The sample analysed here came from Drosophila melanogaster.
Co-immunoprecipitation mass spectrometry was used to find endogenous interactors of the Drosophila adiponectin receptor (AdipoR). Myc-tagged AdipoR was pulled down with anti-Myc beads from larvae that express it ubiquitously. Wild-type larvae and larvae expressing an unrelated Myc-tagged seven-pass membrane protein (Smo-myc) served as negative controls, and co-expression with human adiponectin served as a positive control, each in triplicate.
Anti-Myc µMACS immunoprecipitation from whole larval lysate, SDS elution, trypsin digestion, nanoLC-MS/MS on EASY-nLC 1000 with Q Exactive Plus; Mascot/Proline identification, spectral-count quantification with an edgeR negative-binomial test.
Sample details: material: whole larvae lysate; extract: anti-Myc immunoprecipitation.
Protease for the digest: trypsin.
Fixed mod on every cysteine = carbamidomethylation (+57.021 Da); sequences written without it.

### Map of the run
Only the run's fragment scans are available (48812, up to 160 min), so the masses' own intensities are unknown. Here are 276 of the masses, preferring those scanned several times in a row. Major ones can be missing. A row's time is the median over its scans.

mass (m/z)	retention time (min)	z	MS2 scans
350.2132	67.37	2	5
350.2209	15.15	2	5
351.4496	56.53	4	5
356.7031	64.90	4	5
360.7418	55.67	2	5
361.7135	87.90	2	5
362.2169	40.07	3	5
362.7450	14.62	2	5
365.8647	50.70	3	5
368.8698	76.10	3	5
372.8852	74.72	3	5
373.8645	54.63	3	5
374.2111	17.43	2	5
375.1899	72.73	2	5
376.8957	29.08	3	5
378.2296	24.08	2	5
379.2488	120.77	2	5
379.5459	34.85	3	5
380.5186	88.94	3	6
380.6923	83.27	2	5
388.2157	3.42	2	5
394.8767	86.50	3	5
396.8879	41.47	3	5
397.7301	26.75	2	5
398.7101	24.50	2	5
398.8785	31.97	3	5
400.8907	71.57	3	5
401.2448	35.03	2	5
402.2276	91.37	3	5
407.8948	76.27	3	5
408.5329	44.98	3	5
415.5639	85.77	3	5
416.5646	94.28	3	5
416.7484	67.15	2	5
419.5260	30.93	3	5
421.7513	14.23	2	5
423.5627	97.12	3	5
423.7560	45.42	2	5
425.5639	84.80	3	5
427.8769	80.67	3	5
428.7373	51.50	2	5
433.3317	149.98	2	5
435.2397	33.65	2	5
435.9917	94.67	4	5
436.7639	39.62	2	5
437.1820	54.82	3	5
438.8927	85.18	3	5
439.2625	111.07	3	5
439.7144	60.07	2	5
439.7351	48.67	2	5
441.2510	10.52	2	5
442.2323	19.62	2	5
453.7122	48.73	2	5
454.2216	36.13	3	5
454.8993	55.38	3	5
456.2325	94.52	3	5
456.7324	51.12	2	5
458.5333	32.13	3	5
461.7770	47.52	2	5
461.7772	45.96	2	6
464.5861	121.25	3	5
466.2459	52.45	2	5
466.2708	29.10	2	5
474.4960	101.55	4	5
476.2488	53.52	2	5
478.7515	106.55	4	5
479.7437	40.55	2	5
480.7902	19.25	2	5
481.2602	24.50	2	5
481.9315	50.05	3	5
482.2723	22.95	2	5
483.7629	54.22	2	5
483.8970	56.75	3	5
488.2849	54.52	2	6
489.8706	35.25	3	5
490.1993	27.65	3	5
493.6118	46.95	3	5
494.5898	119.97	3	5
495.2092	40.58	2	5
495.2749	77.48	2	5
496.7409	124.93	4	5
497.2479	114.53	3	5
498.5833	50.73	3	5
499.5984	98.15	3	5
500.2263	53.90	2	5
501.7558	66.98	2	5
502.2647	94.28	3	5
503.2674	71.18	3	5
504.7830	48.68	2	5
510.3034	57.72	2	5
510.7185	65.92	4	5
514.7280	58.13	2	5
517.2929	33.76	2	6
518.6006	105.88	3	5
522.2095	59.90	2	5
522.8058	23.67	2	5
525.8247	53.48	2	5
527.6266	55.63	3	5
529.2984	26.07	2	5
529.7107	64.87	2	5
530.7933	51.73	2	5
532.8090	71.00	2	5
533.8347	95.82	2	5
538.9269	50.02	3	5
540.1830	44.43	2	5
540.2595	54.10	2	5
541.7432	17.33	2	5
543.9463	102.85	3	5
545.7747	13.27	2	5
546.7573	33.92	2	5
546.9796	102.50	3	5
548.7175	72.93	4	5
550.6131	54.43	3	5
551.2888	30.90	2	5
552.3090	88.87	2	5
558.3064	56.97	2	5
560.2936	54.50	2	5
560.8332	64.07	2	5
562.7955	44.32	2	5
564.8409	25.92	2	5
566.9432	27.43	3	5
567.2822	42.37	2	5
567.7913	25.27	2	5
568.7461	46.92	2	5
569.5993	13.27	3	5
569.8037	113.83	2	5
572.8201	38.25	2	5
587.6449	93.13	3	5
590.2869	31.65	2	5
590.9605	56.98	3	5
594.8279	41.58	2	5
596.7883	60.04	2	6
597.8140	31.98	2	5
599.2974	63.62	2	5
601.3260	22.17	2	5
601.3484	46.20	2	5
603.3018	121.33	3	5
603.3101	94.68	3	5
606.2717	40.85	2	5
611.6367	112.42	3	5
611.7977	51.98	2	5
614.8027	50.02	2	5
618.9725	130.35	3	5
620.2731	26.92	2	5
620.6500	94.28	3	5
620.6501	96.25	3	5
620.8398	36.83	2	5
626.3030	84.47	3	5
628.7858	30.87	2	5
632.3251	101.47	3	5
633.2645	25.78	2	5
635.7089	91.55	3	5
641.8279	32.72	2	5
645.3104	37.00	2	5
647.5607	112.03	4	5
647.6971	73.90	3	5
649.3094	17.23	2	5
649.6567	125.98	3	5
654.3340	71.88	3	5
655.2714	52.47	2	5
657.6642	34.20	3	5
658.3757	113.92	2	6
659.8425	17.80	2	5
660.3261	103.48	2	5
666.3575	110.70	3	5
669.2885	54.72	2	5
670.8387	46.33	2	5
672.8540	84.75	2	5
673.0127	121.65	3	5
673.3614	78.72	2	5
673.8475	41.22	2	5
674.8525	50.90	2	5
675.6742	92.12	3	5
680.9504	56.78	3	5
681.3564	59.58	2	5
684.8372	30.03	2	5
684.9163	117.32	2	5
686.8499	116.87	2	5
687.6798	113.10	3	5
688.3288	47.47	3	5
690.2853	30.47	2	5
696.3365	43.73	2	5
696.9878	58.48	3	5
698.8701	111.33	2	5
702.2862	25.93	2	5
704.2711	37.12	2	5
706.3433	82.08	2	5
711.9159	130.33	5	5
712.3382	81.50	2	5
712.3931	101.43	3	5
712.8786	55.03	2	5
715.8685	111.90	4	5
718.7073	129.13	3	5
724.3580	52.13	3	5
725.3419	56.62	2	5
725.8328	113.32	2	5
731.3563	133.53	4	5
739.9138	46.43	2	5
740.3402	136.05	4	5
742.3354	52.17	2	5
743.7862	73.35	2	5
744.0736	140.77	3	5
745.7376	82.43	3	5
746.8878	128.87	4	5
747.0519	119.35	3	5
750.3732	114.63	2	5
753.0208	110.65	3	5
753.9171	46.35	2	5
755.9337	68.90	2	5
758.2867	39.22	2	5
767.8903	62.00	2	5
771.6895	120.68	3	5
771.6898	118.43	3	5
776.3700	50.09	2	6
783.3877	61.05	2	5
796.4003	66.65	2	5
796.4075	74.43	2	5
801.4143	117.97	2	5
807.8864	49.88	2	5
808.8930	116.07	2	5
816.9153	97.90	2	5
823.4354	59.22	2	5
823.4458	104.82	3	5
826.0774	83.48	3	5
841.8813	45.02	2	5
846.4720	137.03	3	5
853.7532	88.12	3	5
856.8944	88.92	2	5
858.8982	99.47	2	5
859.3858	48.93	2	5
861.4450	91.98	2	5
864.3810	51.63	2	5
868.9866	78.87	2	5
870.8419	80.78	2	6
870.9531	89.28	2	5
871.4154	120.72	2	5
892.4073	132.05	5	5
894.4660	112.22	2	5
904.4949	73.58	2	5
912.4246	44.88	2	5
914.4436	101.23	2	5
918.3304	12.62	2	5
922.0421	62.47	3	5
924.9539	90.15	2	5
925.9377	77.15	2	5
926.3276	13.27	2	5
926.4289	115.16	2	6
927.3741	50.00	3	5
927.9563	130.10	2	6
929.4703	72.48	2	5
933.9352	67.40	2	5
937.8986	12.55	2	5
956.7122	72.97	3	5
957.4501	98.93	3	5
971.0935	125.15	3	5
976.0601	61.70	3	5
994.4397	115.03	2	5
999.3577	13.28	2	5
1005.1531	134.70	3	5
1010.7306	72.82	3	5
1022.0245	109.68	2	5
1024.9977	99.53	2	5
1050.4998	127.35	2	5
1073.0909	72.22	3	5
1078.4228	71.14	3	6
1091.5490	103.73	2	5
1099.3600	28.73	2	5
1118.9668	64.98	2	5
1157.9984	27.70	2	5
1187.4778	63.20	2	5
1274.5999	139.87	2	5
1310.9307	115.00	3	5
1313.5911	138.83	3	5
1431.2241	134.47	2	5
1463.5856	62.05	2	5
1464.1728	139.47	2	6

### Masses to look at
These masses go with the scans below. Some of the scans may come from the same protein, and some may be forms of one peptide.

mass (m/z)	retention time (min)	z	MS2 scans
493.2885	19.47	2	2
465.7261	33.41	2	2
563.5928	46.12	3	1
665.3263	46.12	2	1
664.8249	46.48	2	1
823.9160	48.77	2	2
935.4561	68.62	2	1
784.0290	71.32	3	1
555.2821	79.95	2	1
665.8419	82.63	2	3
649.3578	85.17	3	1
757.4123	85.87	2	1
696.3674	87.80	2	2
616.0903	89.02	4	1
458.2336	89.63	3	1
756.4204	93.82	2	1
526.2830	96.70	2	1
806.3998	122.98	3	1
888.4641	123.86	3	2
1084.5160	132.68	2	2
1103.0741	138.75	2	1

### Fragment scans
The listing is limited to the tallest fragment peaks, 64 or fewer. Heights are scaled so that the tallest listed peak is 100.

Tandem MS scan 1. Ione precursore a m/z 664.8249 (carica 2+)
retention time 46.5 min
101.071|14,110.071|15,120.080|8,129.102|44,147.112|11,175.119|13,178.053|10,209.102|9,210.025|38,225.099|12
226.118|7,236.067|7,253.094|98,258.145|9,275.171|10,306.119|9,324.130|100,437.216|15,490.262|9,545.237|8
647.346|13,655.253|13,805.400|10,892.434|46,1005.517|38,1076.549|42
Annotated peaks:
- y1 +K, 147.112
- y2 +Q, 275.171
- y4 +SQ, 490.262
- y7 +SDL, 805.400
- y8 +S, 892.434
- y9 +I, 1005.517
- y10 +A, 1076.549
- b2 +DH, 253.094
- b3 +A, 324.130
- b4 +I, 437.216
- y1-H2O, 129.102
- y2-NH3, 258.145
- b3-H2O, 306.119
- a2, 225.099
- internal HA, 209.102
- immonium Q, 101.071
- immonium H, 110.071
Top hit: DHAISSDLSQQK [secure, 99%]
Source protein: Muscle-specific protein 300 kDa, isoform G (Msp300, M9MRJ4)

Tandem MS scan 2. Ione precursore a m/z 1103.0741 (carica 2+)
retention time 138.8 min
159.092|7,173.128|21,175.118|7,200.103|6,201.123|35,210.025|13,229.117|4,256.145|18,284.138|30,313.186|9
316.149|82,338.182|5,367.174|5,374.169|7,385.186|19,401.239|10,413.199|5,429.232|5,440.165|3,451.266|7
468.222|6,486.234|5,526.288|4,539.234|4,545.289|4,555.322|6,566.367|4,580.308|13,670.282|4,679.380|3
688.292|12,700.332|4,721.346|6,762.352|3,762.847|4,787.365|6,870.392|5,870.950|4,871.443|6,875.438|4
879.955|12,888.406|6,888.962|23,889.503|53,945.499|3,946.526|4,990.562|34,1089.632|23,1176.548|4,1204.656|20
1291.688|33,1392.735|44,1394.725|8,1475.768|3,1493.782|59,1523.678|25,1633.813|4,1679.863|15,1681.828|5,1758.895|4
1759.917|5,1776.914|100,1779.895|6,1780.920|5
Annotated peaks:
- y1 +R, 175.118
- y2 +Y, 338.182
- y3 +I, 451.266
- y4 +E, 580.308
- y5 +V, 679.380
- y8 +TPL, 990.562
- y9 +V, 1089.632
- y10 +D, 1204.656
- y11 +S, 1291.688
- y12 +T, 1392.735
- y13 +T, 1493.782
- y14 +W, 1679.863
- y15 +P, 1776.914
- y15++, 888.962
- y16++ +I, 945.499
- b2 +SI, 201.123
- b3 +D, 316.149
- b4 +I, 429.232
- b5 +P, 526.288
- y13-H2O, 1475.768
- y15-H2O, 1758.895
- y15-H2O++, 879.955
- a2, 173.128
- a4, 401.239
- internal ID, 229.117
- internal PW-CO, 256.145
- internal PW, 284.138
- internal PWT-H2O, 367.174
- internal PWT, 385.186
- internal DVTP, 413.199
- internal PWTT, 486.234
- internal PWTTSD, 688.292
- immonium W, 159.092
Top hit: SIDIPWTTSDVTPLVEIYR [secure, 99%]
Source protein: Fat-body protein 1 (Fbp1, Q04691)

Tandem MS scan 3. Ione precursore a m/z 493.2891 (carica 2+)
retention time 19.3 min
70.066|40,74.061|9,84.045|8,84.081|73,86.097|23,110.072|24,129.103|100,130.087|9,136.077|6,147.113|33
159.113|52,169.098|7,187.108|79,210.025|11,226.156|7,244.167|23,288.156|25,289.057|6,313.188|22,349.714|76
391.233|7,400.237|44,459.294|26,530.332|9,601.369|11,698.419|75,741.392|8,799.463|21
Annotated peaks:
- y1 +K, 147.113
- y4 +PSK, 459.294
- y5 +A, 530.332
- y6 +A, 601.369
- y7 +P, 698.419
- y7++, 349.714
- y8 +T, 799.463
- y8++, 400.237
- b2 +SV, 187.108
- b3 +T, 288.156
- y1-H2O, 129.103
- y1-NH3, 130.087
- y8-H2O++, 391.233
- b2-H2O, 169.098
- a2, 159.113
- internal PSK, 313.188
- immonium P, 70.066
- immonium T, 74.061
- immonium K-NH3, 84.081
Top hit: SVTPAAPSKK [secure, 99%]
Source protein: Muscle-specific protein 300 kDa, isoform G (Msp300, M9MRJ4)

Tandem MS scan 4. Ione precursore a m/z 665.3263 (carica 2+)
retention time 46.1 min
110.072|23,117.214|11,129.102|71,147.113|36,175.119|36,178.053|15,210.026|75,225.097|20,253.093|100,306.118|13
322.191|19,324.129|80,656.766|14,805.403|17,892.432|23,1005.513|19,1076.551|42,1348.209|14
Annotated peaks:
- y1 +K, 147.113
- y7, 805.403
- y8 +S, 892.432
- y9 +I, 1005.513
- y10 +A, 1076.551
- b2 +DH, 253.093
- b3 +A, 324.129
- y1-H2O, 129.102
- b3-H2O, 306.118
- a2, 225.097
- immonium H, 110.072
Top hit: DHAISSDLSQQK as its M+1 isotope [probable, 90%]
Source protein: Muscle-specific protein 300 kDa, isoform G (Msp300, M9MRJ4)

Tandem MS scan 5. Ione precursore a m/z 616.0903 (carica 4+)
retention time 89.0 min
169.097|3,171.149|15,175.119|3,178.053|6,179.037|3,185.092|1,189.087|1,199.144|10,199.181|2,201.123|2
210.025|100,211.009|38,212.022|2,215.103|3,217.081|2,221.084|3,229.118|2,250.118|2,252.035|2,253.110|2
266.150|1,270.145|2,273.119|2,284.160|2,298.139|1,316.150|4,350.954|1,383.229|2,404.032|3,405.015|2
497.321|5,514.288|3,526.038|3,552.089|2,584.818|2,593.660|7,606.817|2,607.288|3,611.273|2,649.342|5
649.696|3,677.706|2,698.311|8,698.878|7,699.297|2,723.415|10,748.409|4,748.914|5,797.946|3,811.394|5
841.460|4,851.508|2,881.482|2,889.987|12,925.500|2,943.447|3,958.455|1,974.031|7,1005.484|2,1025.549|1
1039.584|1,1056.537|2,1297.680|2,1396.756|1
Annotated peaks:
- y1 +R, 175.119
- y4 +PKP, 497.321
- y6 +PE, 723.415
- y7 +K, 851.508
- y9 +TS, 1039.584
- y10++ +E, 584.818
- y11 +E, 1297.680
- y11++, 649.342
- y12 +V, 1396.756
- y12++, 698.878
- y13++ +V, 748.409
- y14++ +V, 797.946
- y15++ +S, 841.460
- y16++ +P, 889.987
- y16+++, 593.660
- y17++ +A, 925.500
- y18++ +P, 974.031
- y18+++, 649.696
- b2 +VV, 199.144
- b5 +VDT, 514.288
- y16-NH3++, 881.482
- a2, 171.149
- internal PAP, 266.150
- internal TPA, 270.145
- internal PSV, 284.160
- internal VDT-H2O, 298.139
- internal VDT, 316.150
- internal PSVV, 383.229
- y13++ isotope, 748.914
Top hit: VVVDTPAPSVVVEETSKPEPKPR as its M+1 isotope [secure, 99%]
Source protein: Muscle-specific protein 300 kDa, isoform G (Msp300, M9MRJ4)

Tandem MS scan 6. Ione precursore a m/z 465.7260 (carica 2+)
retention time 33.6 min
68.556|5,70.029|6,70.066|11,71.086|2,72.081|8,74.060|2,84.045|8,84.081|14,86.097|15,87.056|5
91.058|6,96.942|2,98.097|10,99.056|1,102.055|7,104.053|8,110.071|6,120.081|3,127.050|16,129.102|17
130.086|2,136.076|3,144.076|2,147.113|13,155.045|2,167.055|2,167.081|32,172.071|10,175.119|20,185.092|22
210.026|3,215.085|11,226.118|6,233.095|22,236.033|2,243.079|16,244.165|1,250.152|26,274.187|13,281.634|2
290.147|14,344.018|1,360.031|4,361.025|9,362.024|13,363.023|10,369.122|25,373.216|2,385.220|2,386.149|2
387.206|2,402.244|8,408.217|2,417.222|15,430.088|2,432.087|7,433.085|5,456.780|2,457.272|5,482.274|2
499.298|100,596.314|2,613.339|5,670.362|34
Annotated peaks:
- y1 +R, 175.119
- y2 +V, 274.187
- y3 +Q, 402.244
- y4 +P, 499.298
- y4++, 250.152
- y5 +N, 613.339
- y6 +G, 670.362
- y3-NH3, 385.220
- y4-NH3, 482.274
- y5-NH3, 596.314
- b2-H2O, 243.079
- a1, 102.055
- a2, 233.095
- internal GN-CO, 144.076
- internal GN, 172.071
- internal PQ, 226.118
- immonium P, 70.066
- immonium V, 72.081
- immonium E-H2O, 84.045
- immonium N, 87.056
- immonium M, 104.053
Top hit: EMGNPQVR [secure, 99%]
Source protein: Phosphatidylinositol-3-phosphatase SAC1 (Sac1, Q9W0I6)

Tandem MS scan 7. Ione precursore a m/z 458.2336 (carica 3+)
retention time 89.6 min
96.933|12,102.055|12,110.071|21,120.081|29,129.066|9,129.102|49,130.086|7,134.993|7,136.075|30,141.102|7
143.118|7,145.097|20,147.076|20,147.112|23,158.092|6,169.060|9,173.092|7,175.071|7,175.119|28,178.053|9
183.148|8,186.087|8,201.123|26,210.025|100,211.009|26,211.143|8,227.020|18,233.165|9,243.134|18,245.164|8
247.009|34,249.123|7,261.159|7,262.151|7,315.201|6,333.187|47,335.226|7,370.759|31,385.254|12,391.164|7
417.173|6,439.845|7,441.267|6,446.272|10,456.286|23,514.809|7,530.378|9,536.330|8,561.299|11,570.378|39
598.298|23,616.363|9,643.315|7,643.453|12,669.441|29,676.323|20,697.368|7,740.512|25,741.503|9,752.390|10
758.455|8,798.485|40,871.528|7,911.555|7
Annotated peaks:
- y1 +R, 175.119
- y2 +S, 262.151
- y3 +A, 333.187
- y4 +I, 446.272
- y5 +D, 561.299
- y6 +D, 676.323
- b5, 598.298
- b6 +V, 697.368
- y1-NH3, 158.092
- immonium E, 102.055
Top hit: KPGEWVDDIASR [secure, 99%]
Source protein: Muscle-specific protein 300 kDa, isoform G (Msp300, M9MRJ4)

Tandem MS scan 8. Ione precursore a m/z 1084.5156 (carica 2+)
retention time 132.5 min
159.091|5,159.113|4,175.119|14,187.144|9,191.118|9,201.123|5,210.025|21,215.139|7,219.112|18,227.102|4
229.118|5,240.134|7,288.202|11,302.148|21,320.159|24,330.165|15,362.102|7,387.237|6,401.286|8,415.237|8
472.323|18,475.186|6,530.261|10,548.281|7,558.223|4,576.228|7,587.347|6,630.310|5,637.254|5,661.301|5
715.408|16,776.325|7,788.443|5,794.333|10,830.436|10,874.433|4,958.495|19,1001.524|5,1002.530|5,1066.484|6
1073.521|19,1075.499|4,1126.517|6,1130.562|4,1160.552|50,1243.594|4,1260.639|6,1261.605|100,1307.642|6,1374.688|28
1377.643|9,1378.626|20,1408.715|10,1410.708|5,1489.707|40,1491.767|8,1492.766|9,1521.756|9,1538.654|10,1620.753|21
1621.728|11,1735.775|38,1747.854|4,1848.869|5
Annotated peaks:
- y1 +R, 175.119
- y2 +I, 288.202
- y3 +I, 401.286
- y4 +A, 472.323
- y5 +D, 587.347
- y6 +Q, 715.408
- y7 +D, 830.436
- y8 +Q, 958.495
- y9 +D, 1073.521
- y10 +S, 1160.552
- y11 +T, 1261.605
- y12 +I, 1374.688
- y13 +D, 1489.707
- y14 +M, 1620.753
- y15 +D, 1735.775
- y16 +I, 1848.869
- b2 +AF, 219.112
- b3 +T, 320.159
- b7, 794.333
- y11-H2O, 1243.594
- b3-H2O, 302.148
- b4-H2O, 415.237
- b5-H2O, 530.261
- b6-H2O, 661.301
- b7-H2O, 776.325
- a2, 191.118
- precursor-H2O++, 1075.499
- internal TI-CO, 187.144
- internal ID-CO, 201.123
- internal TI, 215.139
- internal ID, 229.118
- internal TID, 330.165
- internal DMD, 362.102
- internal IDMD, 475.186
Top hit: AFTIDMDITSDQDQDAIIR [secure, 99%]
Source protein: Fat-body protein 1 (Fbp1, Q04691)

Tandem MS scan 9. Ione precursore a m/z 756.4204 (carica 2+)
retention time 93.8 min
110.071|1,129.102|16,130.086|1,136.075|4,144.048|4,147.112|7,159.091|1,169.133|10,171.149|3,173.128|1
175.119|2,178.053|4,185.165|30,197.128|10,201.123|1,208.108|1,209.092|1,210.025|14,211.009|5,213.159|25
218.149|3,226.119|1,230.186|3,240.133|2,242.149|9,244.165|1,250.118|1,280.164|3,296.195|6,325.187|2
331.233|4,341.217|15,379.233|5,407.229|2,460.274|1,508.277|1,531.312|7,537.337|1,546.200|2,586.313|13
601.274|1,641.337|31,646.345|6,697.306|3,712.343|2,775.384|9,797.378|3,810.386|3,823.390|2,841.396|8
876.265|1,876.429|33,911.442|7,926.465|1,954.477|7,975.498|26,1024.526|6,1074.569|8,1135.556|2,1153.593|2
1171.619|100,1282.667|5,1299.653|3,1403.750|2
Annotated peaks:
- y1 +K, 147.112
- y2 +A, 218.149
- y3 +L, 331.233
- y4 +E, 460.274
- y5 +A, 531.312
- y6 +D, 646.345
- y7 +E, 775.384
- y8 +T, 876.429
- y9 +V, 975.498
- y10 +V, 1074.569
- y11 +P, 1171.619
- y11++, 586.313
- b2 +VL, 213.159
- b3 +Q, 341.217
- b5 +PV, 537.337
- y1-H2O, 129.102
- y1-NH3, 130.086
- y2-NH3, 201.123
- y12-H2O++, 641.337
- a2, 185.165
- internal PV-CO, 169.133
- internal PV, 197.128
- internal QP, 226.119
- internal LQ, 242.149
- internal PVV, 296.195
- internal QPV, 325.187
Top hit: VLQPVVTEDAELAK [secure, 99%]
Source protein: Muscle-specific protein 300 kDa, isoform G (Msp300, M9MRJ4)

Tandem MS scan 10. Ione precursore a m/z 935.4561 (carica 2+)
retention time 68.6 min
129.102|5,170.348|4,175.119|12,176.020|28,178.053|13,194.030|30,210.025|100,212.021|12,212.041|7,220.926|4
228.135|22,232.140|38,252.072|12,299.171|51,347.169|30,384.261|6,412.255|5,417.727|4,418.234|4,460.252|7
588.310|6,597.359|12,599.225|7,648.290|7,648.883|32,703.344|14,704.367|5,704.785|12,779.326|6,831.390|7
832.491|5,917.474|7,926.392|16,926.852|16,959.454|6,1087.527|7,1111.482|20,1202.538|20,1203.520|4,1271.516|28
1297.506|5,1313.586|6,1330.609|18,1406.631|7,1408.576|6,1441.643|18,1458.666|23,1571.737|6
Annotated peaks:
- y1 +R, 175.119
- y2 +G, 232.140
- y3 +N(deam), 347.169
- y4 +L, 460.252
- y5 +Q, 588.310
- y6 +D, 703.344
- y7 +Q, 831.390
- y8 +Q, 959.454
- y9 +Q, 1087.527
- y10 +D, 1202.538
- y11 +Q, 1330.609
- y12 +Q, 1458.666
- y13 +I, 1571.737
- b2 +LN, 228.135
- b3 +A, 299.171
- b4 +I, 412.255
- y11-NH3, 1313.586
- y12-NH3, 1441.643
- a4, 384.261
Top hit: LNAIQQDQQQDQLN(deam)GR [secure, 99%]
Source protein: Fat-body protein 1 (Fbp1, Q04691)

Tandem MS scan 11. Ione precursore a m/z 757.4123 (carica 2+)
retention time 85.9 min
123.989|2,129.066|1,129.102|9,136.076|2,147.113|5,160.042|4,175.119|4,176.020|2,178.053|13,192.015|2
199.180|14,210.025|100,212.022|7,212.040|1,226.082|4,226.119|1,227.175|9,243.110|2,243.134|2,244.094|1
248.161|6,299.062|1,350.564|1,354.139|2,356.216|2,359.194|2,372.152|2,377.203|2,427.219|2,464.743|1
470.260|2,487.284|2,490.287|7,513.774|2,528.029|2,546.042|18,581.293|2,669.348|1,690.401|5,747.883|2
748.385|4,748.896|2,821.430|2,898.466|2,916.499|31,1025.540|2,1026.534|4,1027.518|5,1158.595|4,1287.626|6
Annotated peaks:
- y1 +K, 147.113
- y2 +T, 248.161
- y3 +E, 377.203
- y4 +I, 490.287
- y6 +TV, 690.401
- y8 +PE, 916.499
- y10 +NQ, 1158.595
- b2 +LL, 227.175
- b3 +E, 356.216
- b4 +N, 470.260
- y1-H2O, 129.102
- y3-H2O, 359.194
- y9-H2O, 1026.534
- y9-NH3, 1027.518
- y9-H2O++, 513.774
- b5-NH3, 581.293
- a2, 199.180
- precursor-NH3++, 748.896
- internal ENQ-H2O, 354.139
- internal ENQ, 372.152
- internal PETV, 427.219
- internal PETVIE, 669.348
Top hit: LLENQPETVIETK [secure, 99%]
Source protein: Muscle-specific protein 300 kDa, isoform G (Msp300, M9MRJ4)

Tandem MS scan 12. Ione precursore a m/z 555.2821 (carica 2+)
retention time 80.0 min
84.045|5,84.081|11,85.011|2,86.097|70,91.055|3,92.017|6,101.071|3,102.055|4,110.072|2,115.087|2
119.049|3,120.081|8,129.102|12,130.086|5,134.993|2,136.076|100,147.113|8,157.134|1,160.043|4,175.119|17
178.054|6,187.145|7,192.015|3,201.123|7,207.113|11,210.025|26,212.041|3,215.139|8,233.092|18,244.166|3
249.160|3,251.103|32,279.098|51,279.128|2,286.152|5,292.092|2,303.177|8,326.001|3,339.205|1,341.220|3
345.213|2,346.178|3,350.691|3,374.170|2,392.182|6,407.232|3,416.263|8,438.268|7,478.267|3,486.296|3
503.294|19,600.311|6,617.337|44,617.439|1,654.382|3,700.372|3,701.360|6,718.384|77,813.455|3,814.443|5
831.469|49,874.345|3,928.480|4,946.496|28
Annotated peaks:
- y1 +R, 175.119
- y2 +Q, 303.177
- y3 +L, 416.263
- y4 +S, 503.294
- y5 +N, 617.337
- y6 +T, 718.384
- y7 +L, 831.469
- y8 +D, 946.496
- b2 +YD, 279.098
- b3 +L, 392.182
- y2-NH3, 286.152
- y5-NH3, 600.311
- y6-H2O, 700.372
- y6-NH3, 701.360
- y6-H2O++, 350.691
- y7-H2O, 813.455
- y7-NH3, 814.443
- y7-H2O++, 407.232
- y8-H2O, 928.480
- b3-H2O, 374.170
- a2, 251.103
- internal LT-CO, 187.145
- internal SL, 201.123
- internal LT, 215.139
- immonium Q-NH3, 84.045
- immonium L/I, 86.097
- immonium Q, 101.071
- immonium Y, 136.076
Top hit: YDLTNSLQR [secure, 99%]
Source protein: Phosphatidylinositol-3-phosphatase SAC1 (Sac1, Q9W0I6)

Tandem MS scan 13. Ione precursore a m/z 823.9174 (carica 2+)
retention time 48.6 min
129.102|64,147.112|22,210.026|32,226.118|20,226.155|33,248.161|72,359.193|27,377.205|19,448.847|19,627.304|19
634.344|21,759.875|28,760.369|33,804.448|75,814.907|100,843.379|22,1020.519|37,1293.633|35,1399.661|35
Annotated peaks:
- y1 +K, 147.112
- y2 +T, 248.161
- y3 +E, 377.205
- y6 +ASV, 634.344
- y8 +GI, 804.448
- y10 +TN(deam), 1020.519
- y13 +SAD, 1293.633
- y15++ +PQ, 759.875
- b2 +KP, 226.155
- b6, 627.304
- b8 +TN(deam), 843.379
- b14, 1399.661
- y1-H2O, 129.102
- y3-H2O, 359.193
- precursor-H2O++, 814.907
- internal PQ, 226.118
Top hit: KPQSADTN(deam)GIASVETK [secure, 99%]
Source protein: Muscle-specific protein 300 kDa, isoform G (Msp300, M9MRJ4)

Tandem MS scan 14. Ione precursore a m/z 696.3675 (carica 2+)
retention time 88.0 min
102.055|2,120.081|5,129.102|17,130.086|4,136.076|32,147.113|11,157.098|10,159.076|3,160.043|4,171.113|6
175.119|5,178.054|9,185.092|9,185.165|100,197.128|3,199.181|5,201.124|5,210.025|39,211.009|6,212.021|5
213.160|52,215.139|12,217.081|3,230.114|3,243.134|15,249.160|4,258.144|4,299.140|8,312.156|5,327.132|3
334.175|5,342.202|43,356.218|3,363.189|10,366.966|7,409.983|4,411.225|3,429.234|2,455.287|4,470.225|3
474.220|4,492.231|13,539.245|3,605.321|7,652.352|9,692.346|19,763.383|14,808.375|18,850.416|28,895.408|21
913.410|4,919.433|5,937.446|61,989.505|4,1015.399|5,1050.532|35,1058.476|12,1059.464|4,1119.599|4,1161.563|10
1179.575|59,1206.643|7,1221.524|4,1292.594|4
Annotated peaks:
- y1 +K, 147.113
- y3 +SE, 363.189
- y4 +E, 492.231
- y6 +SI, 692.346
- y7 +A, 763.383
- y8 +S, 850.416
- y9 +S, 937.446
- y10 +L, 1050.532
- y11 +E, 1179.575
- b2 +VI, 213.160
- b3 +E, 342.202
- b4 +L, 455.287
- y1-H2O, 129.102
- y1-NH3, 130.086
- y2-H2O, 258.144
- y4-H2O, 474.220
- y9-H2O, 919.433
- y11-H2O, 1161.563
- a2, 185.165
- internal SA, 159.076
- internal LS, 201.124
- internal IE-CO, 215.139
- internal ES, 217.081
- internal IE, 243.134
- internal IEL, 356.218
- immonium E, 102.055
Top hit: VIELSSASIESEK [secure, 99%]
Source protein: Muscle-specific protein 300 kDa, isoform G (Msp300, M9MRJ4)

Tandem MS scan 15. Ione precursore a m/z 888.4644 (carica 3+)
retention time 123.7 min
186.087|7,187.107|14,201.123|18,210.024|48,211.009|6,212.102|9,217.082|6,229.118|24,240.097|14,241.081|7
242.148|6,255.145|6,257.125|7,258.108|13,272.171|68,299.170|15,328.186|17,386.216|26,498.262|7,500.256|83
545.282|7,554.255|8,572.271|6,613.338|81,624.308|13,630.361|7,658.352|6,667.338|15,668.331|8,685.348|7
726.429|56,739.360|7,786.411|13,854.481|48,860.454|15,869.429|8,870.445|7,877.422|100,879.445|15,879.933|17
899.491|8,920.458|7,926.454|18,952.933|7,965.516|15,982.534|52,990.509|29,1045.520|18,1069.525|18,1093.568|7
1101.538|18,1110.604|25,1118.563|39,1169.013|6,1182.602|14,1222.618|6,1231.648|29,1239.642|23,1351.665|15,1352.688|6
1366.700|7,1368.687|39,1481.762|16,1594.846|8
Annotated peaks:
- y2 +PR, 272.171
- y3 +N, 386.216
- y4 +N, 500.256
- y5 +I, 613.338
- y6 +L, 726.429
- y7 +Q, 854.481
- y8 +Q, 982.534
- y9 +Q, 1110.604
- y10 +E, 1239.642
- y11 +E, 1368.687
- y12 +I, 1481.762
- y13 +L, 1594.846
- b5, 572.271
- b6 +I, 685.348
- b10, 1069.525
- b11 +L, 1182.602
- y2-NH3, 255.145
- y8-NH3, 965.516
- y9-NH3, 1093.568
- y10-NH3, 1222.618
- y11-NH3, 1351.665
- b5-H2O, 554.255
- b6-H2O, 667.338
- b6-NH3, 668.331
- b7-NH3, 739.360
- internal QG, 186.087
- internal SI, 201.123
- internal NP, 212.102
- internal ES, 217.082
- internal QE-H2O, 240.097
- internal QL, 242.148
- internal QQ, 257.125
- internal QE, 258.108
- internal GQL, 299.170
- internal QQQL, 498.262
Top hit: LNQESIAQGQLIEEQQQLINNPR [secure, 99%]
Source protein: Fat-body protein 1 (Fbp1, Q04691)
Likely interfering peptide: LGPNYLQIPVNCPYK [z=2] - b6 658.352, b7 786.411, y7 877.422, b8 899.491, y8 990.509, y9 1118.563, y10 1231.648

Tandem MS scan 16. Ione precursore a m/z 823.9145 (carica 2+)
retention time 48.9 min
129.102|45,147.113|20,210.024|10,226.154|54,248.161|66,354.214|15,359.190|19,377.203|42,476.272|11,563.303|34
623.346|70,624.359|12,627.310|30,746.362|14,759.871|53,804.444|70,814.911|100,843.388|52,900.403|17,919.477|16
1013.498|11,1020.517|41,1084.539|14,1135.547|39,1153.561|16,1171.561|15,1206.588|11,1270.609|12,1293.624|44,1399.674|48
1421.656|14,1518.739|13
The same precursor as scan 13 and at about the same time. Recurring here: that scan's b14, y1, y2, y3, y8, y10, y13 and y15++.
Annotated peaks:
- y1 +K, 147.113
- y2 +T, 248.161
- y3 +E, 377.203
- y4 +V, 476.272
- y5 +S, 563.303
- y8 +GIA, 804.444
- y9 +N(deam), 919.477
- y10 +T, 1020.517
- y11 +D, 1135.547
- y12 +A, 1206.588
- y13 +S, 1293.624
- y14 +Q, 1421.656
- y15 +P, 1518.739
- y15++, 759.871
- b2 +KP, 226.154
- b3 +Q, 354.214
- b6 +SAD, 627.310
- b8 +TN(deam), 843.388
- b9 +G, 900.403
- b10 +I, 1013.498
- b11 +A, 1084.539
- b12 +S, 1171.561
- b13 +V, 1270.609
- b14 +E, 1399.674
- y1-H2O, 129.102
- y3-H2O, 359.190
- b12-H2O, 1153.561
- precursor-H2O++, 814.911
Top hit: KPQSADTN(deam)GIASVETK [secure, 99%]
Source protein: Muscle-specific protein 300 kDa, isoform G (Msp300, M9MRJ4)

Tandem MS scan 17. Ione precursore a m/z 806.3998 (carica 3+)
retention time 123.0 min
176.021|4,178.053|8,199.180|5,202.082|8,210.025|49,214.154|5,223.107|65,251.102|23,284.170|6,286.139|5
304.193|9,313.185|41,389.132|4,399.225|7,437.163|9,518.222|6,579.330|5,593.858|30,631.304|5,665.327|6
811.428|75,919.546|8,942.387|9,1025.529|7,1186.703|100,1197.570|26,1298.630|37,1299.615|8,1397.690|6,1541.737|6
Annotated peaks:
- y2 +HK, 284.170
- y7, 811.428
- y9 +DV, 1025.529
- y11 +GD, 1197.570
- y12 +T, 1298.630
- y13 +V, 1397.690
- y15 +SG, 1541.737
- b2 +SY, 251.102
- b4 +AD, 437.163
- b5-H2O, 518.222
- b6-H2O, 631.304
- a2, 223.107
- internal NS, 202.082
- internal ADV, 286.139
- internal ADVL, 399.225
- internal PSTELH, 665.327
Top hit: SYADVLLNSGVTGDDVPSTELHK [probable, 90%]
Source protein: Muscle-specific protein 300 kDa, isoform G (Msp300, M9MRJ4)

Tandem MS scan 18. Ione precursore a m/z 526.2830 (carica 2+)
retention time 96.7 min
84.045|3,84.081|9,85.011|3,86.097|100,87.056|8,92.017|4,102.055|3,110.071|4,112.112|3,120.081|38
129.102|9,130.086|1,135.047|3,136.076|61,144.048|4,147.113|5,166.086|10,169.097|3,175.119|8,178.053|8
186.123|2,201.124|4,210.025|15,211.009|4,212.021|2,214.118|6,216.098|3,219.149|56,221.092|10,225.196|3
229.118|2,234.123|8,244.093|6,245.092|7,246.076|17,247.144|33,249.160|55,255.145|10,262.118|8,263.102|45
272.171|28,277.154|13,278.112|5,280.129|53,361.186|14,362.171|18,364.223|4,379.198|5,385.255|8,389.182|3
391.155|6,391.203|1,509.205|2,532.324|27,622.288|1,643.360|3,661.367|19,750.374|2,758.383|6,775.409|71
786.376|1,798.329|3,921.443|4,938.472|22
Annotated peaks:
- y1 +R, 175.119
- y2 +P, 272.171
- y3 +I, 385.255
- y4 +F, 532.324
- y5 +E, 661.367
- y6 +N, 775.409
- y7 +Y, 938.472
- b2 +IY, 277.154
- y2-NH3, 255.145
- y5-H2O, 643.360
- y6-NH3, 758.383
- y7-NH3, 921.443
- a2, 249.160
- internal NE-CO, 216.098
- internal NE, 244.093
- internal YN, 278.112
- immonium E-H2O, 84.045
- immonium L/I, 86.097
- immonium N, 87.056
- immonium E, 102.055
- immonium F, 120.081
- immonium Y, 136.076
Top hit: IYNEFIPR [secure, 99%]
Source protein: Muscle-specific protein 300 kDa, isoform G (Msp300, M9MRJ4)

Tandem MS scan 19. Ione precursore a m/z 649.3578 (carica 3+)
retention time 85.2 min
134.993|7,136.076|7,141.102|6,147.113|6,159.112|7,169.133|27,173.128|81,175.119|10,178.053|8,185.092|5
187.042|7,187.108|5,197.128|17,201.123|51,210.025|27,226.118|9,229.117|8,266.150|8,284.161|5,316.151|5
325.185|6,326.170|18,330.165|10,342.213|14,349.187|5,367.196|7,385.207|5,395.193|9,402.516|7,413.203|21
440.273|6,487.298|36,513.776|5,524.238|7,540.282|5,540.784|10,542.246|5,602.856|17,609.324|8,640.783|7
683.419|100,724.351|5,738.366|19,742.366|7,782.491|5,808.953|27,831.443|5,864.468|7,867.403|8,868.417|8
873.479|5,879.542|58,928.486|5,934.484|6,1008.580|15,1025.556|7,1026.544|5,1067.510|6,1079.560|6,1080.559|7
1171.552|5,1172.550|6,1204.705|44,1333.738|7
Annotated peaks:
- y1 +R, 175.119
- y4 +PSK, 487.298
- y6 +PV, 683.419
- y6++, 342.213
- y7 +V, 782.491
- y8 +P, 879.542
- y8++, 440.273
- y9 +E, 1008.580
- y11 +PV, 1204.705
- y11++, 602.856
- y12 +E, 1333.738
- y15++ +PSV, 808.953
- y16++ +E, 873.479
- b2 +TV, 201.123
- b3 +E, 330.165
- b7, 742.366
- y16-H2O++, 864.468
- b7-H2O, 724.351
- a2, 173.128
- internal SV-CO, 159.112
- internal PV-CO, 169.133
- internal PS, 185.092
- internal SV, 187.108
- internal PV, 197.128
- internal VE, 229.117
- internal PSV-H2O, 266.150
- internal PSV, 284.161
- internal SVE, 316.151
- internal VEP, 326.170
- internal VEPS, 413.203
- internal PSVEPV, 609.324
Top hit: TVEPSVEPVEPVPVPSKR [secure, 99%]
Source protein: Muscle-specific protein 300 kDa, isoform G (Msp300, M9MRJ4)

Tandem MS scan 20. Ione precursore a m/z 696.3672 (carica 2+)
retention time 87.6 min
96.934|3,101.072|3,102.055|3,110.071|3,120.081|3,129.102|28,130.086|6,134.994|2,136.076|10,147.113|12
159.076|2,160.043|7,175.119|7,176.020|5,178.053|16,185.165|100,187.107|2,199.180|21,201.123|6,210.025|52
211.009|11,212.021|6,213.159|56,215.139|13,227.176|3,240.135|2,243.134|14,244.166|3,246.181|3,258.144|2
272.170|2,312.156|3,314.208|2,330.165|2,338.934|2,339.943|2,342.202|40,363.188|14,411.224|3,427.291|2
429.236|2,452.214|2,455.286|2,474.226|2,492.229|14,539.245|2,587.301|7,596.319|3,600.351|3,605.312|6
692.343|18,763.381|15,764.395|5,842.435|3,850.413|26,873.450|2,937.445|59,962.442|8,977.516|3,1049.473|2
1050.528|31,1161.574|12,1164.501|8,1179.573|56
Same precursor as scan 14 and at about the same time. Recurring here: scan 14's y3, y4, y6, y7, y8, y9, y10 and y11.
Annotated peaks:
- y1 +K, 147.113
- y3 +SE, 363.188
- y4 +E, 492.229
- y5 +I, 605.312
- y6 +S, 692.343
- y7 +A, 763.381
- y8 +S, 850.413
- y9 +S, 937.445
- y10 +L, 1050.528
- y11 +E, 1179.573
- b2 +VI, 213.159
- b3 +E, 342.202
- b4 +L, 455.286
- y1-H2O, 129.102
- y1-NH3, 130.086
- y2-H2O, 258.144
- y5-H2O, 587.301
- a2, 185.165
- a3, 314.208
- a4, 427.291
- internal SA, 159.076
- internal LS, 201.123
- internal IE-CO, 215.139
- internal IE, 243.134
- internal ELS-H2O, 312.156
- internal ELS, 330.165
- immonium E, 102.055
Top hit: VIELSSASIESEK [secure, 99%]
Source protein: Muscle-specific protein 300 kDa, isoform G (Msp300, M9MRJ4)

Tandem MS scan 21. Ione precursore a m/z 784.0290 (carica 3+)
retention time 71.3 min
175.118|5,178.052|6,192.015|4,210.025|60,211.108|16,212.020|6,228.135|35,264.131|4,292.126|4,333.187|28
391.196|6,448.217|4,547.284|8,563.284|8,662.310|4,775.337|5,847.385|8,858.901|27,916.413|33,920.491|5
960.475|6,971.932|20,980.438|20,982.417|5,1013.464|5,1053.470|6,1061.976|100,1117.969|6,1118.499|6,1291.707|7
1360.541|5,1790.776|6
Annotated peaks:
- y1 +R, 175.118
- y3 +TG, 333.187
- y4 +D, 448.217
- y5 +V, 547.284
- y6 +D, 662.310
- y8 +GQ, 847.385
- y9 +L, 960.475
- y15++, 858.901
- y16++ +D, 916.413
- y17++ +Q, 980.438
- y18++ +Y, 1061.976
- b2 +VQ, 228.135
- b3 +Y, 391.196
- y17-NH3++, 971.932
- y18-NH3++, 1053.470
- b2-NH3, 211.108
Top hit: VQYQDNNQERDLGQDVDTGR [secure, 99%]
Source protein: Fat-body protein 1 (Fbp1, Q04691)

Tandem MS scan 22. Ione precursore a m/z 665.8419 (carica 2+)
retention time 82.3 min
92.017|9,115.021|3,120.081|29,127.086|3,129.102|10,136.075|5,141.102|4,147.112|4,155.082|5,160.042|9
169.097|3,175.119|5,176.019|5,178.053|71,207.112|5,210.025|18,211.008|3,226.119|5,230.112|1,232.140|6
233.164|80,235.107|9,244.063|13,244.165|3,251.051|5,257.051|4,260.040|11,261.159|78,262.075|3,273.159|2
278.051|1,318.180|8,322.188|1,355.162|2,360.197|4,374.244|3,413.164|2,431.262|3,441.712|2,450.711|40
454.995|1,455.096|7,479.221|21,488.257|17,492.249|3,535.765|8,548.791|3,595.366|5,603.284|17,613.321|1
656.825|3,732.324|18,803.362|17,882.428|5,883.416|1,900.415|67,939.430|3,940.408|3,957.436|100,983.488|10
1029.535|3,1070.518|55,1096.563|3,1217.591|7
Annotated peaks:
- y1 +R, 175.119
- y2 +G, 232.140
- y3 +Q, 360.197
- y4 +Q, 488.257
- y5 +D, 603.284
- y6 +E, 732.324
- y7 +A, 803.362
- y8 +P, 900.415
- y8++, 450.711
- y9 +G, 957.436
- y9++, 479.221
- y10 +L, 1070.518
- y10++, 535.765
- y11 +F, 1217.591
- b2 +IF, 261.159
- b3 +L, 374.244
- b4 +G, 431.262
- y9-H2O, 939.430
- y9-NH3, 940.408
- a2, 233.164
- internal GP-CO, 127.086
- internal PA-CO, 141.102
- internal GP, 155.082
- internal PA, 169.097
- internal GPA, 226.119
- internal FLG, 318.180
- internal GPAE, 355.162
- internal PAED, 413.164
- immonium F, 120.081
Top hit: IFLGPAEDQQGR [secure, 99%]
Source protein: Fat-body protein 1 (Fbp1, Q04691)

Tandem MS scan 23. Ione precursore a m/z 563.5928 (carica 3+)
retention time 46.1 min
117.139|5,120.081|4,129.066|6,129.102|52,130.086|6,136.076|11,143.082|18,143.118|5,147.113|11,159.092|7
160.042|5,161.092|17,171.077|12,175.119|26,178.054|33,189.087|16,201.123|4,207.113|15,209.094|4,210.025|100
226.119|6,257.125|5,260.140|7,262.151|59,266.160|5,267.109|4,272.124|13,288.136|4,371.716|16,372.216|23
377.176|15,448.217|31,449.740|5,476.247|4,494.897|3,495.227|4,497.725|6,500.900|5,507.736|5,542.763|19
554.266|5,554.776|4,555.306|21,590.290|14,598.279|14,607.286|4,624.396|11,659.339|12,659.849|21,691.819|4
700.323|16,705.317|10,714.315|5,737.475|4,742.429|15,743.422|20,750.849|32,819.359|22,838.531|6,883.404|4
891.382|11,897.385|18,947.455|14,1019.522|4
Annotated peaks:
- y1 +R, 175.119
- y2 +S, 262.151
- y3 +D, 377.176
- y4 +V, 476.247
- y5 +N, 590.290
- y6 +D, 705.317
- y7 +N, 819.359
- y8 +K, 947.455
- y9++ +H, 542.763
- y10++ +E, 607.286
- y11++ +W, 700.323
- y12++ +T, 750.849
- y12+++, 500.900
- b2 +ST, 189.087
- b12++, 714.315
- y10-H2O++, 598.279
- b2-H2O, 171.077
- b3-H2O, 272.124
- a2, 161.092
- immonium W, 159.092
Top hit: STTWEHKNDNVDSR [secure, 99%]
Source protein: Muscle-specific protein 300 kDa, isoform G (Msp300, M9MRJ4)

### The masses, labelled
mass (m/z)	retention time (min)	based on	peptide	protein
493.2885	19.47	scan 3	SVTPAAPSKK	Msp300
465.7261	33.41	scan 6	EMGNPQVR	Sac1
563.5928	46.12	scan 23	STTWEHKNDNVDSR	Msp300
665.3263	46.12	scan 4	DHAISSDLSQQK as its M+1 isotope	Msp300
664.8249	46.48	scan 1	DHAISSDLSQQK	Msp300
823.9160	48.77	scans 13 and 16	KPQSADTN(deam)GIASVETK	Msp300
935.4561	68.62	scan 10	LNAIQQDQQQDQLN(deam)GR	Fbp1
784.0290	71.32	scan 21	VQYQDNNQERDLGQDVDTGR	Fbp1
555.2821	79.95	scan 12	YDLTNSLQR	Sac1
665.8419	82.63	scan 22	IFLGPAEDQQGR	Fbp1
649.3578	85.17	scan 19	TVEPSVEPVEPVPVPSKR	Msp300
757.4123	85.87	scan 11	LLENQPETVIETK	Msp300
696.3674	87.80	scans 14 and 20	VIELSSASIESEK	Msp300
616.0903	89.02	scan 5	VVVDTPAPSVVVEETSKPEPKPR as its M+1 isotope	Msp300
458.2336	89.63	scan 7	KPGEWVDDIASR	Msp300
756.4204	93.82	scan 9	VLQPVVTEDAELAK	Msp300
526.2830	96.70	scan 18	IYNEFIPR	Msp300
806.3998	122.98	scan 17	SYADVLLNSGVTGDDVPSTELHK	Msp300
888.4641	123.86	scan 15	LNQESIAQGQLIEEQQQLINNPR	Fbp1
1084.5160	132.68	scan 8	AFTIDMDITSDQDQDAIIR	Fbp1
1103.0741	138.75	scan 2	SIDIPWTTSDVTPLVEIYR	Fbp1

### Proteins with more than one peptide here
- Scans 1, 3, 4, 5, 7, 9, 11, 13, 14, 16, 17, 18, 19, 20 and 23: 12 peptides of Muscle-specific protein 300 kDa, isoform G (Msp300, M9MRJ4). These scans cover residues 1118-1131, 1162-1200, 1250-1267, 1349-1372, 1759-1771, 3595-3602, 3667-3689, 3719-3731, 3974-3985 and 4101-4112 of its 13540 residues.
- Scans 2, 8, 10, 15, 21 and 22: 6 peptides of Fat-body protein 1 (Fbp1, Q04691). These scans cover residues 304-323, 415-430, 629-651, 838-868 and 901-919 of its 1029 residues.
- Scans 6 and 12: 2 peptides of Phosphatidylinositol-3-phosphatase SAC1 (Sac1, Q9W0I6). These scans cover residues 136-144 and 326-333 of its 592 residues.